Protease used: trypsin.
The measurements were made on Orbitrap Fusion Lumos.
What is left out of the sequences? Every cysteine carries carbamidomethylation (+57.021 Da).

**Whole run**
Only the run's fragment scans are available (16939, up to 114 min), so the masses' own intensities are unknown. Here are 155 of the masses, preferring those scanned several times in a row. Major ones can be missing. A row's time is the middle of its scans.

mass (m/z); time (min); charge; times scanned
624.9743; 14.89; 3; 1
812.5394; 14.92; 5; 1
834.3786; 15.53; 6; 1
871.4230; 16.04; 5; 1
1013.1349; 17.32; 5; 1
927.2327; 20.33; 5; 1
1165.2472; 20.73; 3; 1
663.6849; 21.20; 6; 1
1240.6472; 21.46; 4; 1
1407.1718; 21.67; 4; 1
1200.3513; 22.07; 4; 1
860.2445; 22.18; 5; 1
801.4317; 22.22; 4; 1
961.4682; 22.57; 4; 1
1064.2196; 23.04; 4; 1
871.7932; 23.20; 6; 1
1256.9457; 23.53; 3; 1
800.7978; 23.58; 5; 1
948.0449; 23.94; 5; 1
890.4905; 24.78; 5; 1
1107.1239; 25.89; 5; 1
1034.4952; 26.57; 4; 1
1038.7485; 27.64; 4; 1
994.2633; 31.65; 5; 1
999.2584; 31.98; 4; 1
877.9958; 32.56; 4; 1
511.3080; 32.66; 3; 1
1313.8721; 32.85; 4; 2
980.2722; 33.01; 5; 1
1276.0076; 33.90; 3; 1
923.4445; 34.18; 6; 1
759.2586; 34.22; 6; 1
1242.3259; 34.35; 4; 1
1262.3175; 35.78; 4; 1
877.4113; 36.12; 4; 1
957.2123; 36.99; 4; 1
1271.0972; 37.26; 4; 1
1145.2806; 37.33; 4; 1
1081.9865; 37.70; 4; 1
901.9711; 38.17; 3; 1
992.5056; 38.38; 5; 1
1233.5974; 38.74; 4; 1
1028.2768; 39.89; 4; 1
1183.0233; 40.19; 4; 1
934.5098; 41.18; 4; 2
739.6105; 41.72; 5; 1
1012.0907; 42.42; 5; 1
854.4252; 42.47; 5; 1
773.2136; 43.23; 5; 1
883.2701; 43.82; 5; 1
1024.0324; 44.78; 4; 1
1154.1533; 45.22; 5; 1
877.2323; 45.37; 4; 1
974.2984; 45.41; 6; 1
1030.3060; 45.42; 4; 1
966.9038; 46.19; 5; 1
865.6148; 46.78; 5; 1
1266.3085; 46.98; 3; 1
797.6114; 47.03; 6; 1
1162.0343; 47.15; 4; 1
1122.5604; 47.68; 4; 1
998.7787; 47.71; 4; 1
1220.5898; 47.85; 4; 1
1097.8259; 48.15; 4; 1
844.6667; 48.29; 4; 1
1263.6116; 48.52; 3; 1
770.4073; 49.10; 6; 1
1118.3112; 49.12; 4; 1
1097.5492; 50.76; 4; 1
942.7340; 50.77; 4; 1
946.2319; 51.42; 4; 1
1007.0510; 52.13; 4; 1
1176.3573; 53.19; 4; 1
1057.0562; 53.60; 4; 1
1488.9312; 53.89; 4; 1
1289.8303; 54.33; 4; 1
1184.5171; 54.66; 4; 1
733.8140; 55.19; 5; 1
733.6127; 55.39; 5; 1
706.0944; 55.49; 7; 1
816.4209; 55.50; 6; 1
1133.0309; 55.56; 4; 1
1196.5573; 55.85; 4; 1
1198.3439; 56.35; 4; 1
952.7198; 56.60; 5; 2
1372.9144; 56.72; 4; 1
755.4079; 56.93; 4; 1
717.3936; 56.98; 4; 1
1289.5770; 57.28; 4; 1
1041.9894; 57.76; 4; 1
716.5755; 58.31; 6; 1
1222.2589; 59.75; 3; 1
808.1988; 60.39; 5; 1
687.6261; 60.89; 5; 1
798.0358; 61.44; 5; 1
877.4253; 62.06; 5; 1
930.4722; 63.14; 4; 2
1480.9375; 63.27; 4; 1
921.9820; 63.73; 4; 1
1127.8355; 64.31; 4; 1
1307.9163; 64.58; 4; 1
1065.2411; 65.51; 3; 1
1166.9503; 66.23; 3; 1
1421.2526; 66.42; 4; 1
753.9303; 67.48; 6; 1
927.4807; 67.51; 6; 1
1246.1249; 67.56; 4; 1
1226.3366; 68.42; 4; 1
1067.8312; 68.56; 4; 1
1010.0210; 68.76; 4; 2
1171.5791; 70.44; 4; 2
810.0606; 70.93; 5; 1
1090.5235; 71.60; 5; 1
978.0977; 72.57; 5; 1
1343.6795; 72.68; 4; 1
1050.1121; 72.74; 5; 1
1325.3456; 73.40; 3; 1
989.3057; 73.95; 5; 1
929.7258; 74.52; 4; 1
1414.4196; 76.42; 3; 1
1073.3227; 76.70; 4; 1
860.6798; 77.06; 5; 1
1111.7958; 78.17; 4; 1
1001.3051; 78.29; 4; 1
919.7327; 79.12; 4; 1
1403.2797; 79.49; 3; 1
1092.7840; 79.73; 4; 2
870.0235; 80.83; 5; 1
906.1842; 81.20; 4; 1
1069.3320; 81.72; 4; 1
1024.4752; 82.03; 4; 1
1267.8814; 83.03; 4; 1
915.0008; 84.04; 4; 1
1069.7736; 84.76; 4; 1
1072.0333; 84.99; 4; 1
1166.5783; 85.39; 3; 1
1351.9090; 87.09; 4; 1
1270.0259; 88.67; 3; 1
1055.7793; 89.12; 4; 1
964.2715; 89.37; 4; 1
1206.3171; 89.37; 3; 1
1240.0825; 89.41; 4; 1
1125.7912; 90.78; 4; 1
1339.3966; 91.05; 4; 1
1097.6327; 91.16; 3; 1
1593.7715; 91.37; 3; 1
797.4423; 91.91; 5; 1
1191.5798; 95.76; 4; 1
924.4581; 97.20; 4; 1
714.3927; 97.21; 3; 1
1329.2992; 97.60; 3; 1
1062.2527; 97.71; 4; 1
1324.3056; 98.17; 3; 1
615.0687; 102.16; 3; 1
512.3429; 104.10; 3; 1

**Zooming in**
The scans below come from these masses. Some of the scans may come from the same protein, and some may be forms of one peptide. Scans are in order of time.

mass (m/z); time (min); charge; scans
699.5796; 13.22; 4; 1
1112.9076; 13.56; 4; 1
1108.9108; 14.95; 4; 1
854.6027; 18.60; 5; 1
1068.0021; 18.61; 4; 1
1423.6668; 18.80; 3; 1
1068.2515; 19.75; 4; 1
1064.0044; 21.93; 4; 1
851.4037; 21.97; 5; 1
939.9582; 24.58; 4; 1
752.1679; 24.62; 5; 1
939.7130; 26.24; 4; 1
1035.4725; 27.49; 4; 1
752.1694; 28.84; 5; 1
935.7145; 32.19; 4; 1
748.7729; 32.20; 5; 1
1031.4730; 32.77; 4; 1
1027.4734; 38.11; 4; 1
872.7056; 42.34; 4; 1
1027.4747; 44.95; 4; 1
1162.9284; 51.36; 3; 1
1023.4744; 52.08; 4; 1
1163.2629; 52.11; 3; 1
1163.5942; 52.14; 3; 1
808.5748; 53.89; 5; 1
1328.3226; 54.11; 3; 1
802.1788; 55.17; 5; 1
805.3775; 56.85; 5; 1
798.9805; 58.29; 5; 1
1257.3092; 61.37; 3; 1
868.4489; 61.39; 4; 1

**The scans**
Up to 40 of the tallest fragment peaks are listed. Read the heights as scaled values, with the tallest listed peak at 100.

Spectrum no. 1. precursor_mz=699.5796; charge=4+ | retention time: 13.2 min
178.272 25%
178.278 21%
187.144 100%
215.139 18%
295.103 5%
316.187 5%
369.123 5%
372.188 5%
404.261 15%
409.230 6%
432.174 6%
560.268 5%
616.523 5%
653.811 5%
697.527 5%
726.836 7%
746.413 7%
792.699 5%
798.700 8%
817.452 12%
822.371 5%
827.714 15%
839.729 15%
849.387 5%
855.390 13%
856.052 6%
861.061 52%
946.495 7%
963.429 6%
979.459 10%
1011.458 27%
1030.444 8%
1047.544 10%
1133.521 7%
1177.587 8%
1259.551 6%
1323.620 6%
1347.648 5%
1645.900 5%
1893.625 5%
Peak annotations: y3 (404.261); y6 (746.413); y7 (817.452); y7^2 (409.230); y8 (946.495); y9 (1047.544); y11 (1323.620); y12^2 (726.836); y18^2 (1011.458); y23^3 (861.061); b2 (215.139); b3 (316.187); y18-64^2 (979.459); a2 (187.144); int QDK (372.188); int TSQD (432.174)
Possible sequences: {"TITSQDKPSGNDVEM[Oxidation]ETEANLDTRK": "very likely, 90%"}

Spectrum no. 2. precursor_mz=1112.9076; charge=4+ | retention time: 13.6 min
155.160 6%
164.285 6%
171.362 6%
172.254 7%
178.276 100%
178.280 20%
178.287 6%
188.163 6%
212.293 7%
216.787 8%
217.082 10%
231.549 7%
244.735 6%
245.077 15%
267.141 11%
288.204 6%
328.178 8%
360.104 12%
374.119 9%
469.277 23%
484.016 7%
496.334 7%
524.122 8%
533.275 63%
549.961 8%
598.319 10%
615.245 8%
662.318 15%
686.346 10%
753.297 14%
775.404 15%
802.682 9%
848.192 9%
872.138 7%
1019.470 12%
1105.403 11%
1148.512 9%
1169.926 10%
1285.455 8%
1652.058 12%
Peak annotations: y5 (533.275); y5^2 (267.141); y6 (662.318); y7 (775.404); y9 (1019.470); y10 (1148.512); y28^2 (1652.058); b6 (686.346); b13^2 (753.297); b19^2 (1105.403); b20^2 (1169.926); y5-64 (469.277); y6-64 (598.319); int EDD (360.104); int DEE (374.119)
Possible sequences: {"NAKKEDSDEEEDDDSEEDEEDDEDEDEDEDEIEPAAM[Oxidation]K": "very likely, 90%"}

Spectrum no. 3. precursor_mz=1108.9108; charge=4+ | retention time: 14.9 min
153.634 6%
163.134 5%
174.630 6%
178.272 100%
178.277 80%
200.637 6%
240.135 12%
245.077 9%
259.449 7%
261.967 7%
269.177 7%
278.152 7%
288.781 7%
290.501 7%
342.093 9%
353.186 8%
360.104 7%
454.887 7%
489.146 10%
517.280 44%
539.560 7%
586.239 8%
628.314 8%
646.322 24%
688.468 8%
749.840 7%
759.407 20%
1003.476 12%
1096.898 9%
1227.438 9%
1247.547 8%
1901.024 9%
Against scan 2, this peptide measures about 15.99 Da lighter. Moved by the same mass: that scan's y5 to 517.280, y6 to 646.322, y7 to 759.407, y9 to 1003.476.
Peak annotations: y2 (278.152); y5 (517.280); y6 (646.322); y7 (759.407); y9 (1003.476); y11 (1247.547); b21^2 (1227.438); y6-18 (628.314); b19-17^2 (1096.898); int PAA (240.135); int EDD-18 (342.093); int EDD (360.104); int EEDD (489.146)
Possible sequences: {"NAKKEDSDEEEDDDSEEDEEDDEDEDEDEDEIEPAAMK": "toss-up, 60%"}

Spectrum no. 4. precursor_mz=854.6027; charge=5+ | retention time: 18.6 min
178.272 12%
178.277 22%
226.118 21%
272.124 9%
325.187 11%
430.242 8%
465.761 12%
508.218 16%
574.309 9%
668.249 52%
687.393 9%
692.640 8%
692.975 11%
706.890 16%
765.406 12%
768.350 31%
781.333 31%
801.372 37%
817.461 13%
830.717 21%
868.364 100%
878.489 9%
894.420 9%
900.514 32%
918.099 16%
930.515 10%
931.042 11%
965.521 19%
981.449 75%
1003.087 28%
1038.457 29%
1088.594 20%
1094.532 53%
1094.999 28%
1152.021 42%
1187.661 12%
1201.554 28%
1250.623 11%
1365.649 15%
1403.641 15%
Peak annotations: y4 (508.218); y5 (668.249); y6 (781.333); y7 (868.364); y8 (981.449); y9 (1094.532); y11 (1250.623); y12 (1365.649); b5 (574.309); b6 (687.393); b8^2 (430.242); b9 (930.515); b9^2 (465.761); b19^2 (1038.457); b19^3 (692.640); b20^2 (1094.999); b21^2 (1152.021); b21^3 (768.350); b22^2 (1201.554); b22^3 (801.372); int VDG (272.124); b19^3 isotope (692.975)
Possible sequences: {"SVIHHLTAASSEM[Oxidation]DEEHGQLNVSSSAAVDGVIISLCCNSK": "very likely, 90%"}

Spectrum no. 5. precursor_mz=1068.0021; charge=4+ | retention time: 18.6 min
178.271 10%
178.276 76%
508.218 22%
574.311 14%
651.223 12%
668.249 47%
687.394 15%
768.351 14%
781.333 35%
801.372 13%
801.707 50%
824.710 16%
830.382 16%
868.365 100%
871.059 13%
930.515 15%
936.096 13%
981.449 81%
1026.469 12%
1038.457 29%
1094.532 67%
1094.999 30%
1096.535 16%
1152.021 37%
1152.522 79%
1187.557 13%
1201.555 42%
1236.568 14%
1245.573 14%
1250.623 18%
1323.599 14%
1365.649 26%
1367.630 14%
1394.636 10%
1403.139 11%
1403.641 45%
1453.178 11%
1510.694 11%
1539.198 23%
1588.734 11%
Same neutral mass as scan 4, at another charge and at about the same time. Shared peaks include scan 4's y4, y5, y6, y7, y8, y9, y11 and y12.
Peak annotations: y4 (508.218); y5 (668.249); y6 (781.333); y7 (868.365); y8 (981.449); y9 (1094.532); y11 (1250.623); y12 (1365.649); b5 (574.311); b6 (687.394); b9 (930.515); b19^2 (1038.457); b20^2 (1094.999); b21^2 (1152.021); b21^3 (768.351); b22^2 (1201.555); b22^3 (801.372); b23^3 (830.382); b26^2 (1367.630); b27^2 (1403.139); y5-17 (651.223); b23-17^2 (1236.568); b25-17^2 (1323.599); b21^2 isotope (1152.522)
Possible sequences: {"SVIHHLTAASSEM[Oxidation]DEEHGQLNVSSSAAVDGVIISLCCNSK": "very likely, 90%"}

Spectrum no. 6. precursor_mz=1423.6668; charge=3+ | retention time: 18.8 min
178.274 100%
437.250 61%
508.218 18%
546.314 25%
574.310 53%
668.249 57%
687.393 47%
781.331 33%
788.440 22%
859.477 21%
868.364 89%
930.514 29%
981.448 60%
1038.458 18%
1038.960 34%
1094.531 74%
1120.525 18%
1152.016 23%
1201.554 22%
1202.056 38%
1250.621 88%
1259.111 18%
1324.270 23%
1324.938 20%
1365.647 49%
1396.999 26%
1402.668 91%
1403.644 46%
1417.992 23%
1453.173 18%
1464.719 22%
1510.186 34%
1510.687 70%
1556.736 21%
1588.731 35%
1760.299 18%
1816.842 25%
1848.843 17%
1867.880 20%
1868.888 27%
Same neutral mass as scan 5, at another charge and at about the same time. Recurring here: scan 5's y4, y5, y6, y7, y8, y9, y11 and y12.
Peak annotations: y4 (508.218); y5 (668.249); y6 (781.331); y7 (868.364); y8 (981.448); y9 (1094.531); y11 (1250.621); y12 (1365.647); y13 (1464.719); y18 (1867.880); b4 (437.250); b5 (574.310); b6 (687.393); b7 (788.440); b8 (859.477); b9 (930.514); b19^2 (1038.458); b21^2 (1152.016); b22^2 (1201.554); b29^2 (1510.186); a5 (546.314); parent-17^3 (1417.992); b19^2 isotope (1038.960); b22^2 isotope (1202.056); b29^2 isotope (1510.687); y18 isotope (1868.888)
Possible sequences: {"SVIHHLTAASSEM[Oxidation]DEEHGQLNVSSSAAVDGVIISLCCNSK": "very likely, 90%"}

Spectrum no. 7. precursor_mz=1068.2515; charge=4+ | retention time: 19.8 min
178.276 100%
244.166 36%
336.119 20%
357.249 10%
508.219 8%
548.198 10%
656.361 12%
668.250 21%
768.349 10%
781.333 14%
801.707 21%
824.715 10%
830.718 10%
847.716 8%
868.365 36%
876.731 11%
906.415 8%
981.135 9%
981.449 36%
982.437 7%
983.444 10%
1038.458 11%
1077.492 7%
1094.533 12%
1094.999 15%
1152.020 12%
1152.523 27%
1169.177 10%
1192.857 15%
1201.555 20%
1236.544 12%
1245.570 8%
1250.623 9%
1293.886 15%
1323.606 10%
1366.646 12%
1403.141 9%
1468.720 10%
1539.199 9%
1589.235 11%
Peak annotations: y4 (508.219); y5 (668.250); y6 (781.333); y7 (868.365); y8 (981.449); y9 (1094.533); y11 (1250.623); b19^2 (1038.458); b20^2 (1094.999); b21^2 (1152.020); b21^3 (768.349); b22^2 (1201.555); b27^2 (1403.141); int LCCN (548.198); b21^2 isotope (1152.523)
Possible sequences: {"SVIHHLTAASSEM[Oxidation]DEEHGQLNVSSSAAVDGVIISLCCNSK picked at isotope +1": "very likely, 90%"}

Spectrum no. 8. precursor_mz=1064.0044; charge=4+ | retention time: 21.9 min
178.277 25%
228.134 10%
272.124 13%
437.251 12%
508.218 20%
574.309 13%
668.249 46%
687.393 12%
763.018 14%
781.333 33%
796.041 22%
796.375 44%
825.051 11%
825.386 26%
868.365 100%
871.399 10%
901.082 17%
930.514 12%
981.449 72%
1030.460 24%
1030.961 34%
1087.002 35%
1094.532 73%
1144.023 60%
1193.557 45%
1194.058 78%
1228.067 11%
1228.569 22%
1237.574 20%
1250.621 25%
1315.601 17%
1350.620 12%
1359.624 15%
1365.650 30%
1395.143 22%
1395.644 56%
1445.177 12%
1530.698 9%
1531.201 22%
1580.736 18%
Relative to scan 4, the neutral mass is about 15.99 Da lighter. Recurring here: that scan's y4, y5, y6, y7, y8, y9, y11 and y12. Moved by the same mass, divided by the ion's charge: scan 4's b19^2 to 1030.460, b20^2 to 1087.002, b21^2 to 1144.023, b21^3 to 763.018, b22^2 to 1193.557.
Peak annotations: y4 (508.218); y5 (668.249); y6 (781.333); y7 (868.365); y8 (981.449); y9 (1094.532); y11 (1250.621); y12 (1365.650); y27^2 (1445.177); b4 (437.251); b5 (574.309); b6 (687.393); b9 (930.514); b19^2 (1030.460); b20^2 (1087.002); b21^2 (1144.023); b21^3 (763.018); b22^2 (1193.557); b22^3 (796.041); b23^3 (825.051); b26^2 (1359.624); b27^2 (1395.143); b30^2 (1530.698); b23-18^2 (1228.067); b23-17^2 (1228.569); b25-17^2 (1315.601); b26-18^2 (1350.620); int LN (228.134); int VDG (272.124); b22^3 isotope (796.375); b23^3 isotope (825.386); b19^2 isotope (1030.961); b22^2 isotope (1194.058); b27^2 isotope (1395.644); b30^2 isotope (1531.201)
Possible sequences: {"SVIHHLTAASSEMDEEHGQLNVSSSAAVDGVIISLCCNSK": "near certain, 99%"}

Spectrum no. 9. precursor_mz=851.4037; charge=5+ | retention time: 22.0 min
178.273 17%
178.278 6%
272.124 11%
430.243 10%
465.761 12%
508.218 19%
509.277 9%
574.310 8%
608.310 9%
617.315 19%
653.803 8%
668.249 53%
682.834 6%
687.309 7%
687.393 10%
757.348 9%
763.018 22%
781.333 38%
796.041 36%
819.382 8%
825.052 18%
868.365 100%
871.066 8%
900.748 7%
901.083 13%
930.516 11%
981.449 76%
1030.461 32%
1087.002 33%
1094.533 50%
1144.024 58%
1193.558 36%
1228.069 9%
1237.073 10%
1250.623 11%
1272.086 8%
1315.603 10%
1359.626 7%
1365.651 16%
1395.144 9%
Same neutral mass as scan 8, at another charge and at about the same time. Recurring here: scan 8's y4, y5, y6, y7, y8, y9, y11 and y12.
Peak annotations: y4 (508.218); y5 (668.249); y6 (781.333); y7 (868.365); y8 (981.449); y9 (1094.533); y11 (1250.623); y12 (1365.651); b5 (574.310); b6 (687.393); b8^2 (430.243); b9 (930.516); b9^2 (465.761); b10^2 (509.277); b12^2 (617.315); b13^2 (682.834); b19^2 (1030.461); b19^3 (687.309); b20^2 (1087.002); b21^2 (1144.024); b21^3 (763.018); b22^2 (1193.558); b22^3 (796.041); b23^2 (1237.073); b23^3 (825.052); b26^2 (1359.626); b27^2 (1395.144); b12-18^2 (608.310); b23-18^2 (1228.069); b24-17^2 (1272.086); b25-17^2 (1315.603); int VDG (272.124)
Possible sequences: {"SVIHHLTAASSEMDEEHGQLNVSSSAAVDGVIISLCCNSK": "near certain, 99%"}

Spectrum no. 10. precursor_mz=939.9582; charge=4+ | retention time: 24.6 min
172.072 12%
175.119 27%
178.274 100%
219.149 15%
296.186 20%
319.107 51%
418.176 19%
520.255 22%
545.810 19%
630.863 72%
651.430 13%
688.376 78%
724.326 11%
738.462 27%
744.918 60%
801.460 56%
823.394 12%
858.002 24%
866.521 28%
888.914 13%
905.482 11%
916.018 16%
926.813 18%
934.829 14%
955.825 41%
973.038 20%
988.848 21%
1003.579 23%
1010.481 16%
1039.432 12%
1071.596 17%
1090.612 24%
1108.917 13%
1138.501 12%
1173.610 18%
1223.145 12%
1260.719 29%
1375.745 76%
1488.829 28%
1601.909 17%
Peak annotations: y1 (175.119); y5 (651.430); y6 (738.462); y7 (866.521); y8 (1003.579); y9 (1090.612); y9^2 (545.810); y11 (1260.719); y11^2 (630.863); y12 (1375.745); y12^2 (688.376); y13 (1488.829); y13^2 (744.918); y14 (1601.909); y14^2 (801.460); y15^2 (858.002); b2 (172.072); b3 (319.107); b4 (418.176)
Possible sequences: {"GNM[Oxidation]VVLVHDSGDAEDEENDILLN[Deamidated]GLSHQSHLILR": "very likely, 90%"}

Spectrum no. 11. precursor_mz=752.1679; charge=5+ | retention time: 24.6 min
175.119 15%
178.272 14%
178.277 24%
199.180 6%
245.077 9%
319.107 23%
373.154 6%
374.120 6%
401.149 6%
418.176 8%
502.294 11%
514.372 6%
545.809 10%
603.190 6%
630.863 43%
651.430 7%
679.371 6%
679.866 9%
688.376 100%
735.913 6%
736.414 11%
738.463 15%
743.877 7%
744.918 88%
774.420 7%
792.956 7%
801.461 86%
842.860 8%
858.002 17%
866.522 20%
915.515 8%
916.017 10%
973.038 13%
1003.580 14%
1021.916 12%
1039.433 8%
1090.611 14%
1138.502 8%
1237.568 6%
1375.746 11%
The same neutral mass as scan 10, in a different charge state and at about the same time. Recurring here: scan 10's y9, y9^2, y11^2, y12, y12^2, y13^2, y14^2 and y15^2.
Peak annotations: y1 (175.119); y4 (514.372); y5 (651.430); y6 (738.463); y7 (866.522); y8 (1003.580); y8^2 (502.294); y9 (1090.611); y9^2 (545.809); y11^2 (630.863); y12 (1375.746); y12^2 (688.376); y13^2 (744.918); y14^2 (801.461); y15^2 (858.002); y16^2 (915.515); b3 (319.107); b4 (418.176); b16^2 (842.860); b19^2 (1021.916); y12-18^2 (679.371); y12-17^2 (679.866); y13-18^2 (735.913); b4-17 (401.149); int ED (245.077); int EDE (374.120); y13-18^2 isotope (736.414); y16^2 isotope (916.017)
Possible sequences: {"GNM[Oxidation]VVLVHDSGDAEDEENDILLN[Deamidated]GLSHQSHLILR": "very likely, 90%"}

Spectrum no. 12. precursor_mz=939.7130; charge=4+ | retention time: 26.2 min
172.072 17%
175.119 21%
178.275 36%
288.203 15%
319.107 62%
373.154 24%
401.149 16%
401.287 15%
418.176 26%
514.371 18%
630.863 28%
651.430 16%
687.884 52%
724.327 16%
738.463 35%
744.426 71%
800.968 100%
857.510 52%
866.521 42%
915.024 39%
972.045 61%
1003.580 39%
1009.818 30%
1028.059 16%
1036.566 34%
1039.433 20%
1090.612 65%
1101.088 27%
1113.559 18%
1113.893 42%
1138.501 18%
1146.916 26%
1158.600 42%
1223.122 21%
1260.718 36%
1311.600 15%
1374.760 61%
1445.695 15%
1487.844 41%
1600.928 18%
Against scan 11, the neutral mass is about 0.98 Da lighter. Recurring here: that scan's y1, y4, y5, y6, y7, y8, y9 and y11^2. Moved by the same mass, divided by the ion's charge: scan 11's y12 to 1374.760, y12^2 to 687.884, y13^2 to 744.426, y14^2 to 800.968, y15^2 to 857.510.
Peak annotations: y1 (175.119); y2 (288.203); y3 (401.287); y4 (514.371); y5 (651.430); y6 (738.463); y7 (866.521); y8 (1003.580); y9 (1090.612); y11 (1260.718); y11^2 (630.863); y12 (1374.760); y12^2 (687.884); y13 (1487.844); y13^2 (744.426); y14 (1600.928); y14^2 (800.968); y15^2 (857.510); y16^2 (915.024); y17^2 (972.045); y18^2 (1036.566); y19^2 (1101.088); y20^2 (1158.600); y21^2 (1223.122); y26^2 (1445.695); y27^3 (1009.818); y30^3 (1113.559); b2 (172.072); b3 (319.107); b4 (418.176); b13 (1311.600); y18-17^2 (1028.059); b4-17 (401.149); y30^3 isotope (1113.893)
Possible sequences: {"GNM[Oxidation]VVLVHDSGDAEDEENDILLNGLSHQSHLILR": "near certain, 99%"}

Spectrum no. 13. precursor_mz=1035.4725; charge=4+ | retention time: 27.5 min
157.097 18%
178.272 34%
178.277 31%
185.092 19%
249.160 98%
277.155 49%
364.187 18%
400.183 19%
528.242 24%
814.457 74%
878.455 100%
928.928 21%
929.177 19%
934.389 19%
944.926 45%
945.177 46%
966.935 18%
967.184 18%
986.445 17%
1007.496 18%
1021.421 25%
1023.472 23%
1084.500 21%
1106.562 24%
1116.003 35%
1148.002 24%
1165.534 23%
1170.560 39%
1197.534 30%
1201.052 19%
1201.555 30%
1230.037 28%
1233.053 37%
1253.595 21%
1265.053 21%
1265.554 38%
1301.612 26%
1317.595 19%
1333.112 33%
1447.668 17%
Peak annotations: y8 (878.455); y9 (1007.496); y10 (1170.560); y11 (1301.612); y16^2 (986.445); y19^2 (1148.002); y21^2 (1265.053); b2 (277.155); b3 (364.187); b19^2 (1084.500); y8-64 (814.457); y10-64 (1106.562); y19-64^2 (1116.003); y21-64^2 (1233.053); a2 (249.160); int PSSQ (400.183); int PSSQQ (528.242); y21^2 isotope (1265.554)
Possible sequences: {"LYSPSSQQYQDISIAYGEHLM[Dioxidation]QEHMYEPAGLM[Oxidation]FAR": "long shot, 30%"}

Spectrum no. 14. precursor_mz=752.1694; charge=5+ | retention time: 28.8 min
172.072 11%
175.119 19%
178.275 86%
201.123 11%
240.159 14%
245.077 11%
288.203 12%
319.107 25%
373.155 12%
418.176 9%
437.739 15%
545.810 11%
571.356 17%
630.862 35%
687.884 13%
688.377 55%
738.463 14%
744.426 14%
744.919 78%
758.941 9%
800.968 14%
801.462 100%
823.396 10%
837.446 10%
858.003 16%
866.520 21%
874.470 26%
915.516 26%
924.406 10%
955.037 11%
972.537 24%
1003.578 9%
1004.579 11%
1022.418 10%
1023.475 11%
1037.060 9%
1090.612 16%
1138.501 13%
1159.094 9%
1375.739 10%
The same neutral mass as scan 10, at another charge, but 4 min later. The peaks in common include scan 10's y9, y9^2, y11^2, y12, y12^2, y13^2, y14^2 and y15^2.
Peak annotations: y1 (175.119); y2 (288.203); y6 (738.463); y7 (866.520); y8 (1003.578); y9 (1090.612); y9^2 (545.810); y11^2 (630.862); y12 (1375.739); y12^2 (688.377); y13^2 (744.919); y14^2 (801.462); y15^2 (858.003); y16^2 (915.516); y17^2 (972.537); y18^2 (1037.060); y20^2 (1159.094); b2 (172.072); b3 (319.107); b4 (418.176); int LS (201.123); int ED (245.077); y8 isotope (1004.579)
Possible sequences: {"GNM[Oxidation]VVLVHDSGDAEDEENDILLN[Deamidated]GLSHQSHLILR": "near certain, 98%"}

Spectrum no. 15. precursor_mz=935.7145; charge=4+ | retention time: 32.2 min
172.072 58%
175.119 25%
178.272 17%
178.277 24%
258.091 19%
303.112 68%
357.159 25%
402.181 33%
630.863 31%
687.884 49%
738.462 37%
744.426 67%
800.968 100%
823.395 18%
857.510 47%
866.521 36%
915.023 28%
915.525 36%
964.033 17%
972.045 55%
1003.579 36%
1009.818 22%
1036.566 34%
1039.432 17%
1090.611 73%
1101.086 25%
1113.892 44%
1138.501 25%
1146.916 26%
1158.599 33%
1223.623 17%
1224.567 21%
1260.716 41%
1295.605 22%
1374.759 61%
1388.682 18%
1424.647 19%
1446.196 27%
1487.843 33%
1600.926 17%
Against scan 12, the neutral mass is about 15.99 Da lighter. Shared peaks include scan 12's y14^2, y15^2, y16^2, y17^2, y18^2, y19^2, y20^2 and y27^3. Moved by the same mass: that scan's b3 to 303.112, b4 to 402.181, b13 to 1295.605.
Peak annotations: y1 (175.119); y6 (738.462); y7 (866.521); y8 (1003.579); y9 (1090.611); y11 (1260.716); y11^2 (630.863); y12 (1374.759); y12^2 (687.884); y13 (1487.843); y13^2 (744.426); y14 (1600.926); y14^2 (800.968); y15^2 (857.510); y16^2 (915.023); y17^2 (972.045); y18^2 (1036.566); y19^2 (1101.086); y20^2 (1158.599); y27^3 (1009.818); b2 (172.072); b3 (303.112); b4 (402.181); b12 (1224.567); b13 (1295.605); b14 (1424.647); y16^2 isotope (915.525)
Possible sequences: {"GNMVVLVHDSGDAEDEENDILLNGLSHQSHLILR": "near certain, 99%"}

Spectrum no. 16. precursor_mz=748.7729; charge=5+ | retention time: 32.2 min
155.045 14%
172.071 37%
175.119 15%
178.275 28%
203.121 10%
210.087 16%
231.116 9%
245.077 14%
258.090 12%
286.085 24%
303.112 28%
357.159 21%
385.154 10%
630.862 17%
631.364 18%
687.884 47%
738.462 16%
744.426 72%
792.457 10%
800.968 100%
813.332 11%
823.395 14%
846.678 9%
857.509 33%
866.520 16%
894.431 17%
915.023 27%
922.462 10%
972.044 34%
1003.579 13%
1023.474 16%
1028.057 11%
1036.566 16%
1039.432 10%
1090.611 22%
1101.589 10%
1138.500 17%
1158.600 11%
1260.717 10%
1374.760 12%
Same neutral mass as scan 15, at another charge and at about the same time. Shared peaks include that scan's y12^2, y13^2, y14^2, y15^2, y16^2, y17^2, y18^2 and y20^2.
Peak annotations: y1 (175.119); y6 (738.462); y7 (866.520); y8 (1003.579); y9 (1090.611); y11 (1260.717); y11^2 (630.862); y12 (1374.760); y12^2 (687.884); y13^2 (744.426); y14^2 (800.968); y15^2 (857.509); y16^2 (915.023); y17^2 (972.044); y18^2 (1036.566); y20^2 (1158.600); b2 (172.071); b3 (303.112); y14-17^2 (792.457); y18-17^2 (1028.057); b2-17 (155.045); b3-17 (286.085); b4-17 (385.154); int MV-28 (203.121); int MV (231.116); int ED (245.077); y11^2 isotope (631.364)
Possible sequences: {"GNMVVLVHDSGDAEDEENDILLNGLSHQSHLILR": "very likely, 90%"}

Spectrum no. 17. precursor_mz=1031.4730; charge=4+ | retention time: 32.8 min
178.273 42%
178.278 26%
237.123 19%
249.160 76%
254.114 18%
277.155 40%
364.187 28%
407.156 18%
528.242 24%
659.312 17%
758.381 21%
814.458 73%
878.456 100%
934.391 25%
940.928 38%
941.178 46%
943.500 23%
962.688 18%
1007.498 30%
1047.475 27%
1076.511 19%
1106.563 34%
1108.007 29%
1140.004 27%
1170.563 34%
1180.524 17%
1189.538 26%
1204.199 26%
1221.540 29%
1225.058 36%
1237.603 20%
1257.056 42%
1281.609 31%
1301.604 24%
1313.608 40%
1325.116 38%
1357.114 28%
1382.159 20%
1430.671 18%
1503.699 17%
Peak annotations: y8 (878.456); y9 (1007.498); y10 (1170.563); y11 (1301.604); y19^2 (1140.004); y20^2 (1221.540); y21^2 (1257.056); y22^2 (1313.608); y23^2 (1357.114); b2 (277.155); b3 (364.187); y8-64 (814.458); y9-64 (943.500); y10-64 (1106.563); y11-64 (1237.603); y13-64 (1503.699); y19-64^2 (1108.007); y20-64^2 (1189.538); y21-64^2 (1225.058); y23-64^2 (1325.116); a2 (249.160); int YQD (407.156); int PSSQQ (528.242)
Possible sequences: {"LYSPSSQQYQDISIAYGEHLM[Oxidation]QEHMYEPAGLM[Oxidation]FAR": "very likely, 85%", "LYSPSSQQYQDISIAYGEHLMQEHM[Oxidation]YEPAGLM[Oxidation]FAR": "long shot, 5%"}
Localization is not certain.

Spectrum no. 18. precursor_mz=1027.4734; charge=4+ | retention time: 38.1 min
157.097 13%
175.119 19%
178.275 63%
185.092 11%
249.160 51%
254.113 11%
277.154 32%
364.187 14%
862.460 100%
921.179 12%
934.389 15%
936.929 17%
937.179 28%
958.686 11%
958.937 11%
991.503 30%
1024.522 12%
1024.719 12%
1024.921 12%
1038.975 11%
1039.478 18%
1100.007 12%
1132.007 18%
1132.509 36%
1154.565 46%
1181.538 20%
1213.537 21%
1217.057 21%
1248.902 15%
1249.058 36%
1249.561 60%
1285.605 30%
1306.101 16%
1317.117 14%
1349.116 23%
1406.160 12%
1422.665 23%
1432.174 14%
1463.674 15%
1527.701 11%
Against scan 17, the neutral mass is about 16.00 Da lighter. Recurring here: that scan's b2 and b3. Shifted by that mass, divided by the ion's charge: scan 17's y8 to 862.460, y9 to 991.503, y10 to 1154.565, y11 to 1285.605, y19^2 to 1132.007.
Peak annotations: y1 (175.119); y8 (862.460); y9 (991.503); y10 (1154.565); y11 (1285.605); y12 (1422.665); y17^2 (1038.975); y19^2 (1132.007); y20^2 (1213.537); y21^2 (1249.058); y23^2 (1349.116); b2 (277.154); b3 (364.187); y19-64^2 (1100.007); y20-64^2 (1181.538); y21-64^2 (1217.057); y23-64^2 (1317.117); a2 (249.160); int SP-28 (157.097); int SP (185.092); y17^2 isotope (1039.478); y19^2 isotope (1132.509); y21^2 isotope (1249.561)
Possible sequences: {"LYSPSSQQYQDISIAYGEHLM[Oxidation]QEHMYEPAGLMFAR": "very likely, 90%"}

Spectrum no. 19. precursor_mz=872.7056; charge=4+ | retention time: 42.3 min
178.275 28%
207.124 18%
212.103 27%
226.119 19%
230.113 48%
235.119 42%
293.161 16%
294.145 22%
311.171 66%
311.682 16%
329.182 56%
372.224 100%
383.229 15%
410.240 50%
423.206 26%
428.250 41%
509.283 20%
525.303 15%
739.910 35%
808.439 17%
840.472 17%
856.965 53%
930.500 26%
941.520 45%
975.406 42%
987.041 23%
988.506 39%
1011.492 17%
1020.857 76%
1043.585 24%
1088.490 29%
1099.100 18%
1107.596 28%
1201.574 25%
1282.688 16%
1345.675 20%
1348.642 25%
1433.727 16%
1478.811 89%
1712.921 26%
Peak annotations: y3 (372.224); y4 (509.283); y7 (840.472); y8 (941.520); y11 (1282.688); y13 (1478.811); y13^2 (739.910); y14^2 (808.439); y15 (1712.921); y15^2 (856.965); y16^2 (930.500); y17^2 (987.041); y18^2 (1043.585); y24^2 (1433.727); y25^3 (988.506); y26^3 (1020.857); b2 (230.113); b3 (329.182); b4 (428.250); b5 (525.303); y19-17^2 (1099.100); b2-18 (212.103); b3-18 (311.171); b4-18 (410.240); int PH-28 (207.124); int PQ (226.119); int PH (235.119); int PPPM (423.206)
Possible sequences: {"QTVVPPPMCTYQLLFPHPVNQVTFLAHPQK": "near certain, 99%"}

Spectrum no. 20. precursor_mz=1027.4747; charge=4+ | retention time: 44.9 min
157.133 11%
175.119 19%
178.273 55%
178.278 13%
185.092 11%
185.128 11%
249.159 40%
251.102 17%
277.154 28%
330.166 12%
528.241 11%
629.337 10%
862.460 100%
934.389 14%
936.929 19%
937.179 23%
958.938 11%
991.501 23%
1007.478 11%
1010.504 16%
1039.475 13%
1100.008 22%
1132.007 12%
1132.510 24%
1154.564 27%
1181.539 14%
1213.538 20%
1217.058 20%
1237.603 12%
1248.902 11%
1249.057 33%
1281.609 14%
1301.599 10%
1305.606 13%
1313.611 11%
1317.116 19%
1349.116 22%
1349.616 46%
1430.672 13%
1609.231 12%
Same precursor as scan 18, but 7 min later. A modification may sit on another residue here, which would move the fragments between the two sites. The peaks in common include scan 18's y1, y8, y9, y10, y19^2, y20^2, y21^2 and y23^2.
Peak annotations: y1 (175.119); y8 (862.460); y9 (991.501); y10 (1154.564); y11 (1301.599); y19^2 (1132.007); y20^2 (1213.538); y21^2 (1249.057); y22^2 (1305.606); y23^2 (1349.116); b2 (277.154); y11-64 (1237.603); y19-64^2 (1100.008); y20-64^2 (1181.539); y21-64^2 (1217.058); y23-64^2 (1317.116); a2 (249.159); int IA-28 (157.133); int SP (185.092); int IA (185.128); int YS (251.102); int PSSQQ (528.241); y19^2 isotope (1132.510); y23^2 isotope (1349.616)
Possible sequences: {"LYSPSSQQYQDISIAYGEHLMQEHM[Oxidation]YEPAGLMFAR": "very likely, 85%", "LYSPSSQQYQDISIAYGEHLM[Oxidation]QEHMYEPAGLMFAR": "long shot, 5%"}
Localization is not certain.

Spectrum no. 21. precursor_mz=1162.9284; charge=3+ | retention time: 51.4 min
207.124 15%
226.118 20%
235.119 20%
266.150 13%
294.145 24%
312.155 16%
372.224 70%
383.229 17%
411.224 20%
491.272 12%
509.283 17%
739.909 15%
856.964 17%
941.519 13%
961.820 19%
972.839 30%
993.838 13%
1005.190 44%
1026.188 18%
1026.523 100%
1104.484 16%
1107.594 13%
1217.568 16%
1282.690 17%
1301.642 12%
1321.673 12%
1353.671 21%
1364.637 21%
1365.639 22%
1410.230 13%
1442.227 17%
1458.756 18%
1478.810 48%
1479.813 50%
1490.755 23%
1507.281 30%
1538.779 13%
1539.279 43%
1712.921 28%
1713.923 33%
Relative to scan 19, this peptide measures about 1.03 Da lighter. The peaks in common include that scan's y3, y4, y8, y11, y13, y13^2, y15 and y15^2.
Peak annotations: y3 (372.224); y4 (509.283); y8 (941.519); y11 (1282.690); y13 (1478.810); y13^2 (739.909); y15 (1712.921); y15^2 (856.964); y26^2 (1538.779); b3 (312.155); b4 (411.224); y4-18 (491.272); b3-18 (294.145); a4 (383.229); y13 isotope (1479.813); y26^2 isotope (1539.279); y15 isotope (1713.923)
Possible sequences: {"[Gln->pyro-Glu]-QTVVPPPM[Oxidation]CTYQLLFPHPVNQVTFLAHPQK": "very likely, 90%"}

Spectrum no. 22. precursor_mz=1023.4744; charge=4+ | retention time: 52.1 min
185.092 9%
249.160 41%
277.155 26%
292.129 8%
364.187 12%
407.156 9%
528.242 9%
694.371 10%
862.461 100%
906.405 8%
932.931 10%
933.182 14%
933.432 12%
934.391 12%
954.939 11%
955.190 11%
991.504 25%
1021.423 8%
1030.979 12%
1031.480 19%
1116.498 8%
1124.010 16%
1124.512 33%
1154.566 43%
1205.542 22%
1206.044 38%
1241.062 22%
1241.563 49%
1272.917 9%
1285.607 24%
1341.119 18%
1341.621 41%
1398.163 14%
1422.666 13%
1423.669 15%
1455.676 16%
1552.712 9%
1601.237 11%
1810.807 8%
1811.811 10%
Compared with scan 18, the neutral mass is about 16.00 Da lighter. The peaks in common include that scan's b2, b3, y8, y9, y10, y11 and y12. Moved by the same mass, divided by the ion's charge: that scan's y17^2 to 1030.979, y19^2 to 1124.010, y20^2 to 1205.542, y21^2 to 1241.062, y23^2 to 1341.119.
Peak annotations: y6 (694.371); y8 (862.461); y9 (991.504); y10 (1154.566); y11 (1285.607); y12 (1422.666); y15 (1810.807); y17^2 (1030.979); y19^2 (1124.010); y20^2 (1205.542); y21^2 (1241.062); y23^2 (1341.119); b2 (277.155); b3 (364.187); a2 (249.160); int SP (185.092); int QY (292.129); int YQD (407.156); int PSSQQ (528.242); y17^2 isotope (1031.480); y19^2 isotope (1124.512); y20^2 isotope (1206.044); y21^2 isotope (1241.563); y23^2 isotope (1341.621); y12 isotope (1423.669); y15 isotope (1811.811)
Possible sequences: {"LYSPSSQQYQDISIAYGEHLMQEHMYEPAGLMFAR": "very likely, 90%"}

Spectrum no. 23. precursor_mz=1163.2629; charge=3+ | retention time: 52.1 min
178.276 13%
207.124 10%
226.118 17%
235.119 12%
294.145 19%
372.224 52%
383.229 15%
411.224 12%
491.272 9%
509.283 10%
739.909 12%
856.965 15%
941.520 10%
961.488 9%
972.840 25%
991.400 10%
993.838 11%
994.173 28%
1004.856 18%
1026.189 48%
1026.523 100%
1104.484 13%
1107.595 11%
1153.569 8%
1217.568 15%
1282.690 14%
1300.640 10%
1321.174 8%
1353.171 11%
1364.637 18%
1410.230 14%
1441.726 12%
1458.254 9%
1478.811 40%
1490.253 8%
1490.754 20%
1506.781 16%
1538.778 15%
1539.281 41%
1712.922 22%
Same neutral mass as scan 19, in a different charge state, but 10 min later. Recurring here: that scan's y3, y4, y8, y11, y13, y13^2, y15 and y15^2.
Peak annotations: y3 (372.224); y4 (509.283); y8 (941.520); y11 (1282.690); y13 (1478.811); y13^2 (739.909); y15 (1712.922); y15^2 (856.965); b26^2 (1490.253); y4-18 (491.272); b4-17 (411.224); b26^2 isotope (1490.754)
Possible sequences: {"QTVVPPPMCTYQLLFPHPVNQVTFLAHPQK": "toss-up, 60%"}

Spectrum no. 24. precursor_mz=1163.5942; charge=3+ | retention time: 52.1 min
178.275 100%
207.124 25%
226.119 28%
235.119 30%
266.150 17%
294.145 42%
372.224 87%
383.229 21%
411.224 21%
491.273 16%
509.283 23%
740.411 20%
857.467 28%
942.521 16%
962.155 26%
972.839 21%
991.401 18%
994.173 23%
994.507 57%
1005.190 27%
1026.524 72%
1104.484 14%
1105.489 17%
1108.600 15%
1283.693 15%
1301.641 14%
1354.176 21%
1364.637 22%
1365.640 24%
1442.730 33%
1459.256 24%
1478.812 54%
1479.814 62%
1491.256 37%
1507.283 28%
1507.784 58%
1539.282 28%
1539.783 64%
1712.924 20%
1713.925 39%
Peak annotations: y3 (372.224); y4 (509.283); y11 (1283.693); y13 (1479.814); y13^2 (740.411); y15 (1713.925); y15^2 (857.467); b4-17 (411.224)
Possible sequences: {"QTVVPPPMCTYQLLFPHPVN[Deamidated]QVTFLAHPQK": "long shot, 20%", "QTVVPPPMCTYQLLFPHPVNQ[Deamidated]VTFLAHPQK": "long shot, 5%"}
Localization is not certain.

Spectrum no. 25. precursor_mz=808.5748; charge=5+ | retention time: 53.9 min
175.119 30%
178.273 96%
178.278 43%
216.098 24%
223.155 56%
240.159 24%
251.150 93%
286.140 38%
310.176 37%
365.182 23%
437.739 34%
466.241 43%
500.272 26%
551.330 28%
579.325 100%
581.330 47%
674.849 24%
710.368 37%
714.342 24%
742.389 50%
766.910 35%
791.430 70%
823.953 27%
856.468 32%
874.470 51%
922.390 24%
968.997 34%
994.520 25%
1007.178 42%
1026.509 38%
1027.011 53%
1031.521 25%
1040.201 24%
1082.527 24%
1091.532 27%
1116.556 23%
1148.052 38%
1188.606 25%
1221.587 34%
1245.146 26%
Peak annotations: y2 (365.182); y7 (856.468); y11^2 (674.849); y12^2 (710.368); y13^2 (766.910); y17^2 (968.997); y18^2 (1026.509); y20^2 (1148.052); y21^2 (1221.587); b3 (286.140); b8 (714.342); b11 (1031.521); y19-17^2 (1082.527); y18^2 isotope (1027.011)
Possible sequences: {"VGEVGGNTLGFYDCQFNEDGSM[Oxidation]IIAHAFHGALHLW[Dioxidation]K": "long shot, 35%"}

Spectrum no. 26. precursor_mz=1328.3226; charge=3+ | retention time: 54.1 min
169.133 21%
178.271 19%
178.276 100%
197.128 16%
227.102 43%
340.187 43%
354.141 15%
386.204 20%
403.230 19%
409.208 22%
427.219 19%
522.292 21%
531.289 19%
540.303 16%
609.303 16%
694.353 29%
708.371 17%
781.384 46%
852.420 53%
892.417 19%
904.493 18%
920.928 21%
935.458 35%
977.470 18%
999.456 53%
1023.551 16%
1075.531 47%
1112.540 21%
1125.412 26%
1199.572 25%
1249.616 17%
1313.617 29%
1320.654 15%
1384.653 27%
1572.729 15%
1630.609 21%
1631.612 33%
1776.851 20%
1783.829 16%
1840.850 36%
Peak annotations: y3 (403.230); y4 (531.289); y5 (694.353); y6 (781.384); y7 (852.420); y8 (999.456); y9 (1112.540); y10 (1199.572); y11 (1313.617); y12 (1384.653); y14 (1572.729); y16 (1783.829); y16^2 (892.417); y17 (1840.850); y17^2 (920.928); y18^2 (977.470); y20^2 (1075.531); b4 (427.219); b5 (540.303); y3-17 (386.204); y8-64 (935.458); y11-64 (1249.616); y12-64 (1320.654); y17-64 (1776.851); b4-18 (409.208); b5-18 (522.292); b6-18 (708.371); b9-18 (1023.551); int PV-28 (169.133); int PV (197.128); int PE (227.102); int LPE (340.187)
Possible sequences: {"SLPEIWTLTYQQNSATPVLGPNSTANSIM[Oxidation]ASYQQQK": "very likely, 90%"}

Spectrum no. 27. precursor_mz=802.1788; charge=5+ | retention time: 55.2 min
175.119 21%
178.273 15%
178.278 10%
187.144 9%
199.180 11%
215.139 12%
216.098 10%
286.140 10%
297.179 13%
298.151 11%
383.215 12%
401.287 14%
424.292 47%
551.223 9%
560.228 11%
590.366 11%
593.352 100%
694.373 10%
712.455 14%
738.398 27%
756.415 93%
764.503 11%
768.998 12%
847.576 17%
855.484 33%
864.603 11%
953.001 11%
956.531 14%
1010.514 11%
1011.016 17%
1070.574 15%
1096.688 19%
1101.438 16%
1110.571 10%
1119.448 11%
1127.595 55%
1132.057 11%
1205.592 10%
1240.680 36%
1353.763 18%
Peak annotations: y12^2 (694.373); y17^2 (953.001); y18^2 (1010.514); y20^2 (1132.057); y21^2 (1205.592); b3 (286.140); y18^2 isotope (1011.016)
Possible sequences: {"VGEVGGNTLGFYDCQFNEDGSM[Oxidation]IIAHAFHGALHLWK": "toss-up, 60%"}

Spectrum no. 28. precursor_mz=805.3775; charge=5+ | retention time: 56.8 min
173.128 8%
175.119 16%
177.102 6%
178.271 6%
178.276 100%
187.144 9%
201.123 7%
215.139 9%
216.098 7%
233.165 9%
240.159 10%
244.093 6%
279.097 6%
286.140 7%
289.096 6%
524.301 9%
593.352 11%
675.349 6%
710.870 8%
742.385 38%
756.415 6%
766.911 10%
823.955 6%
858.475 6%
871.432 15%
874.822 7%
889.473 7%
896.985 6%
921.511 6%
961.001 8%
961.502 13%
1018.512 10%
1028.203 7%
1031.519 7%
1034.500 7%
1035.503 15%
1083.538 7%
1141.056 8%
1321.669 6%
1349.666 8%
Peak annotations: y13^2 (766.911); y17^2 (961.001); y18^2 (1018.512); b3 (286.140); b11 (1031.519); y17^2 isotope (961.502)
Possible sequences: {"VGEVGGNTLGFYDCQFNEDGSMIIAHAFHGALHLW[Dioxidation]K": "long shot, 30%"}

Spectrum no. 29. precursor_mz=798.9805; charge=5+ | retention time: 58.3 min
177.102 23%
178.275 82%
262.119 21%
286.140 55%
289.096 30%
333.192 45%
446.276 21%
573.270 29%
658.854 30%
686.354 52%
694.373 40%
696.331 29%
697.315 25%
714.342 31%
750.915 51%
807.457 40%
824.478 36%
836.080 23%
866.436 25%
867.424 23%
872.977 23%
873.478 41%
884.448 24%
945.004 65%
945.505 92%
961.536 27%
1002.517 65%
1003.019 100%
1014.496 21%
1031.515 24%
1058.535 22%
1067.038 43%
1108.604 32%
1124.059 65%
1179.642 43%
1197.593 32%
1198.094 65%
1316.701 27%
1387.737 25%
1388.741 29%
Peak annotations: y2 (333.192); y3 (446.276); y7 (824.478); y8 (961.536); y9 (1108.604); y10 (1179.642); y11 (1316.701); y11^2 (658.854); y12 (1387.737); y12^2 (694.373); y13^2 (750.915); y14^2 (807.457); y15^2 (872.977); y17^2 (945.004); y18^2 (1002.517); y19^2 (1067.038); y20^2 (1124.059); y21^2 (1197.593); b3 (286.140); b8 (714.342); b10 (884.448); b11 (1031.515); y19-17^2 (1058.535); b8-18 (696.331); b8-17 (697.315); b10-18 (866.436); b10-17 (867.424); b11-17 (1014.496); int FN (262.119); int CQ (289.096); y15^2 isotope (873.478); y17^2 isotope (945.505); y18^2 isotope (1003.019); y21^2 isotope (1198.094); y12 isotope (1388.741)
Possible sequences: {"VGEVGGNTLGFYDCQFNEDGSMIIAHAFHGALHLWK": "near certain, 99%"}

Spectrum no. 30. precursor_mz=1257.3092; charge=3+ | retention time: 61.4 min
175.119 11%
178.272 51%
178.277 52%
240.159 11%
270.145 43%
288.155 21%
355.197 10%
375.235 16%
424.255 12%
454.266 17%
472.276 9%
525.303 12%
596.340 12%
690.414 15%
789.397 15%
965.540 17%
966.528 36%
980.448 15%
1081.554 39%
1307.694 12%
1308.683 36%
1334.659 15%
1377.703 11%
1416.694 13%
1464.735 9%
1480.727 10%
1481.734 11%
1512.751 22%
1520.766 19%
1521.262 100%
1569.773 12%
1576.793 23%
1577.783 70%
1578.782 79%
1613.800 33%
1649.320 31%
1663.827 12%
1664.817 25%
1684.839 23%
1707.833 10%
Peak annotations: nothing assigned
Possible sequences: no reliable match

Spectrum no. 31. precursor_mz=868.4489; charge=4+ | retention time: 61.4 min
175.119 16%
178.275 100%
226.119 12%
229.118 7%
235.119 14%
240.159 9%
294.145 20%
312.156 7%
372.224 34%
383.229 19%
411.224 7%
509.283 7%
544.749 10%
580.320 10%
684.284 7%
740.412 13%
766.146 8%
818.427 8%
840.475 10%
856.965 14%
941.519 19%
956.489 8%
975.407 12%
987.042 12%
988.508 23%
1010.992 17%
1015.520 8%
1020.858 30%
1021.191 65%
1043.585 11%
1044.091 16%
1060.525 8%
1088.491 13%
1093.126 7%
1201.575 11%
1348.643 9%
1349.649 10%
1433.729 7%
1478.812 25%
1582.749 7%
Compared with scan 21, this peptide measures about 16.00 Da lighter. Recurring here: that scan's b3, b4, y3, y4, y8, y13 and y15^2.
Peak annotations: y3 (372.224); y4 (509.283); y5 (580.320); y7 (840.475); y8 (941.519); y13 (1478.812); y15^2 (856.965); y17^2 (987.042); y18^2 (1043.585); y24^2 (1433.729); y25^3 (988.508); y26^3 (1020.858); b3 (312.156); b4 (411.224); b3-18 (294.145); a4 (383.229); int PPPMCT (684.284); y26^3 isotope (1021.191); y18^2 isotope (1044.091)
Possible sequences: {"[Gln->pyro-Glu]-QTVVPPPMCTYQLLFPHPVNQVTFLAHPQK": "very likely, 90%"}

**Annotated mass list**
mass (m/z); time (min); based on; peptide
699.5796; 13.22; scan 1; TITSQDKPSGNDVEM[Oxidation]ETEANLDTRK
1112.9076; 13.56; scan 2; NAKKEDSDEEEDDDSEEDEEDDEDEDEDEDEIEPAAM[Oxidation]K
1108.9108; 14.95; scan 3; NAKKEDSDEEEDDDSEEDEEDDEDEDEDEDEIEPAAMK (uncertain)
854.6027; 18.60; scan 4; SVIHHLTAASSEM[Oxidation]DEEHGQLNVSSSAAVDGVIISLCCNSK
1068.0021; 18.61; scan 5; SVIHHLTAASSEM[Oxidation]DEEHGQLNVSSSAAVDGVIISLCCNSK
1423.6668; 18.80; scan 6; SVIHHLTAASSEM[Oxidation]DEEHGQLNVSSSAAVDGVIISLCCNSK
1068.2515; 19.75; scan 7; SVIHHLTAASSEM[Oxidation]DEEHGQLNVSSSAAVDGVIISLCCNSK picked at isotope +1
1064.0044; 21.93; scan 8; SVIHHLTAASSEMDEEHGQLNVSSSAAVDGVIISLCCNSK
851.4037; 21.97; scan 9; SVIHHLTAASSEMDEEHGQLNVSSSAAVDGVIISLCCNSK
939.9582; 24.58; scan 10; GNM[Oxidation]VVLVHDSGDAEDEENDILLN[Deamidated]GLSHQSHLILR
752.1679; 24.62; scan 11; GNM[Oxidation]VVLVHDSGDAEDEENDILLN[Deamidated]GLSHQSHLILR
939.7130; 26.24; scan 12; GNM[Oxidation]VVLVHDSGDAEDEENDILLNGLSHQSHLILR
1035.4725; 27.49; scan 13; LYSPSSQQYQDISIAYGEHLM[Dioxidation]QEHMYEPAGLM[Oxidation]FAR (only a guess)
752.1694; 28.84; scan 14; GNM[Oxidation]VVLVHDSGDAEDEENDILLN[Deamidated]GLSHQSHLILR
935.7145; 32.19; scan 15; GNMVVLVHDSGDAEDEENDILLNGLSHQSHLILR
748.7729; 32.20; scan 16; GNMVVLVHDSGDAEDEENDILLNGLSHQSHLILR
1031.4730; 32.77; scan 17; LYSPSSQQYQDISIAYGEHLM[Oxidation]QEHMYEPAGLM[Oxidation]FAR (site uncertain)
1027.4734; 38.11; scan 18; LYSPSSQQYQDISIAYGEHLM[Oxidation]QEHMYEPAGLMFAR
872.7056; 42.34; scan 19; QTVVPPPMCTYQLLFPHPVNQVTFLAHPQK
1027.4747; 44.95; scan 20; LYSPSSQQYQDISIAYGEHLMQEHM[Oxidation]YEPAGLMFAR (site uncertain)
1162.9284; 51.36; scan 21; [Gln->pyro-Glu]-QTVVPPPM[Oxidation]CTYQLLFPHPVNQVTFLAHPQK
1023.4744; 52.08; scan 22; LYSPSSQQYQDISIAYGEHLMQEHMYEPAGLMFAR
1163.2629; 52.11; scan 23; QTVVPPPMCTYQLLFPHPVNQVTFLAHPQK (uncertain)
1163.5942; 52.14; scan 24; QTVVPPPMCTYQLLFPHPVN[Deamidated]QVTFLAHPQK (only a guess)
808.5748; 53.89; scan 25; VGEVGGNTLGFYDCQFNEDGSM[Oxidation]IIAHAFHGALHLW[Dioxidation]K (only a guess)
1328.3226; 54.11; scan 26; SLPEIWTLTYQQNSATPVLGPNSTANSIM[Oxidation]ASYQQQK
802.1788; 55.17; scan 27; VGEVGGNTLGFYDCQFNEDGSM[Oxidation]IIAHAFHGALHLWK (uncertain)
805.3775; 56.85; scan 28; VGEVGGNTLGFYDCQFNEDGSMIIAHAFHGALHLW[Dioxidation]K (only a guess)
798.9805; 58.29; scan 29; VGEVGGNTLGFYDCQFNEDGSMIIAHAFHGALHLWK
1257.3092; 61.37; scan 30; unassigned
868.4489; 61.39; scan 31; [Gln->pyro-Glu]-QTVVPPPMCTYQLLFPHPVNQVTFLAHPQK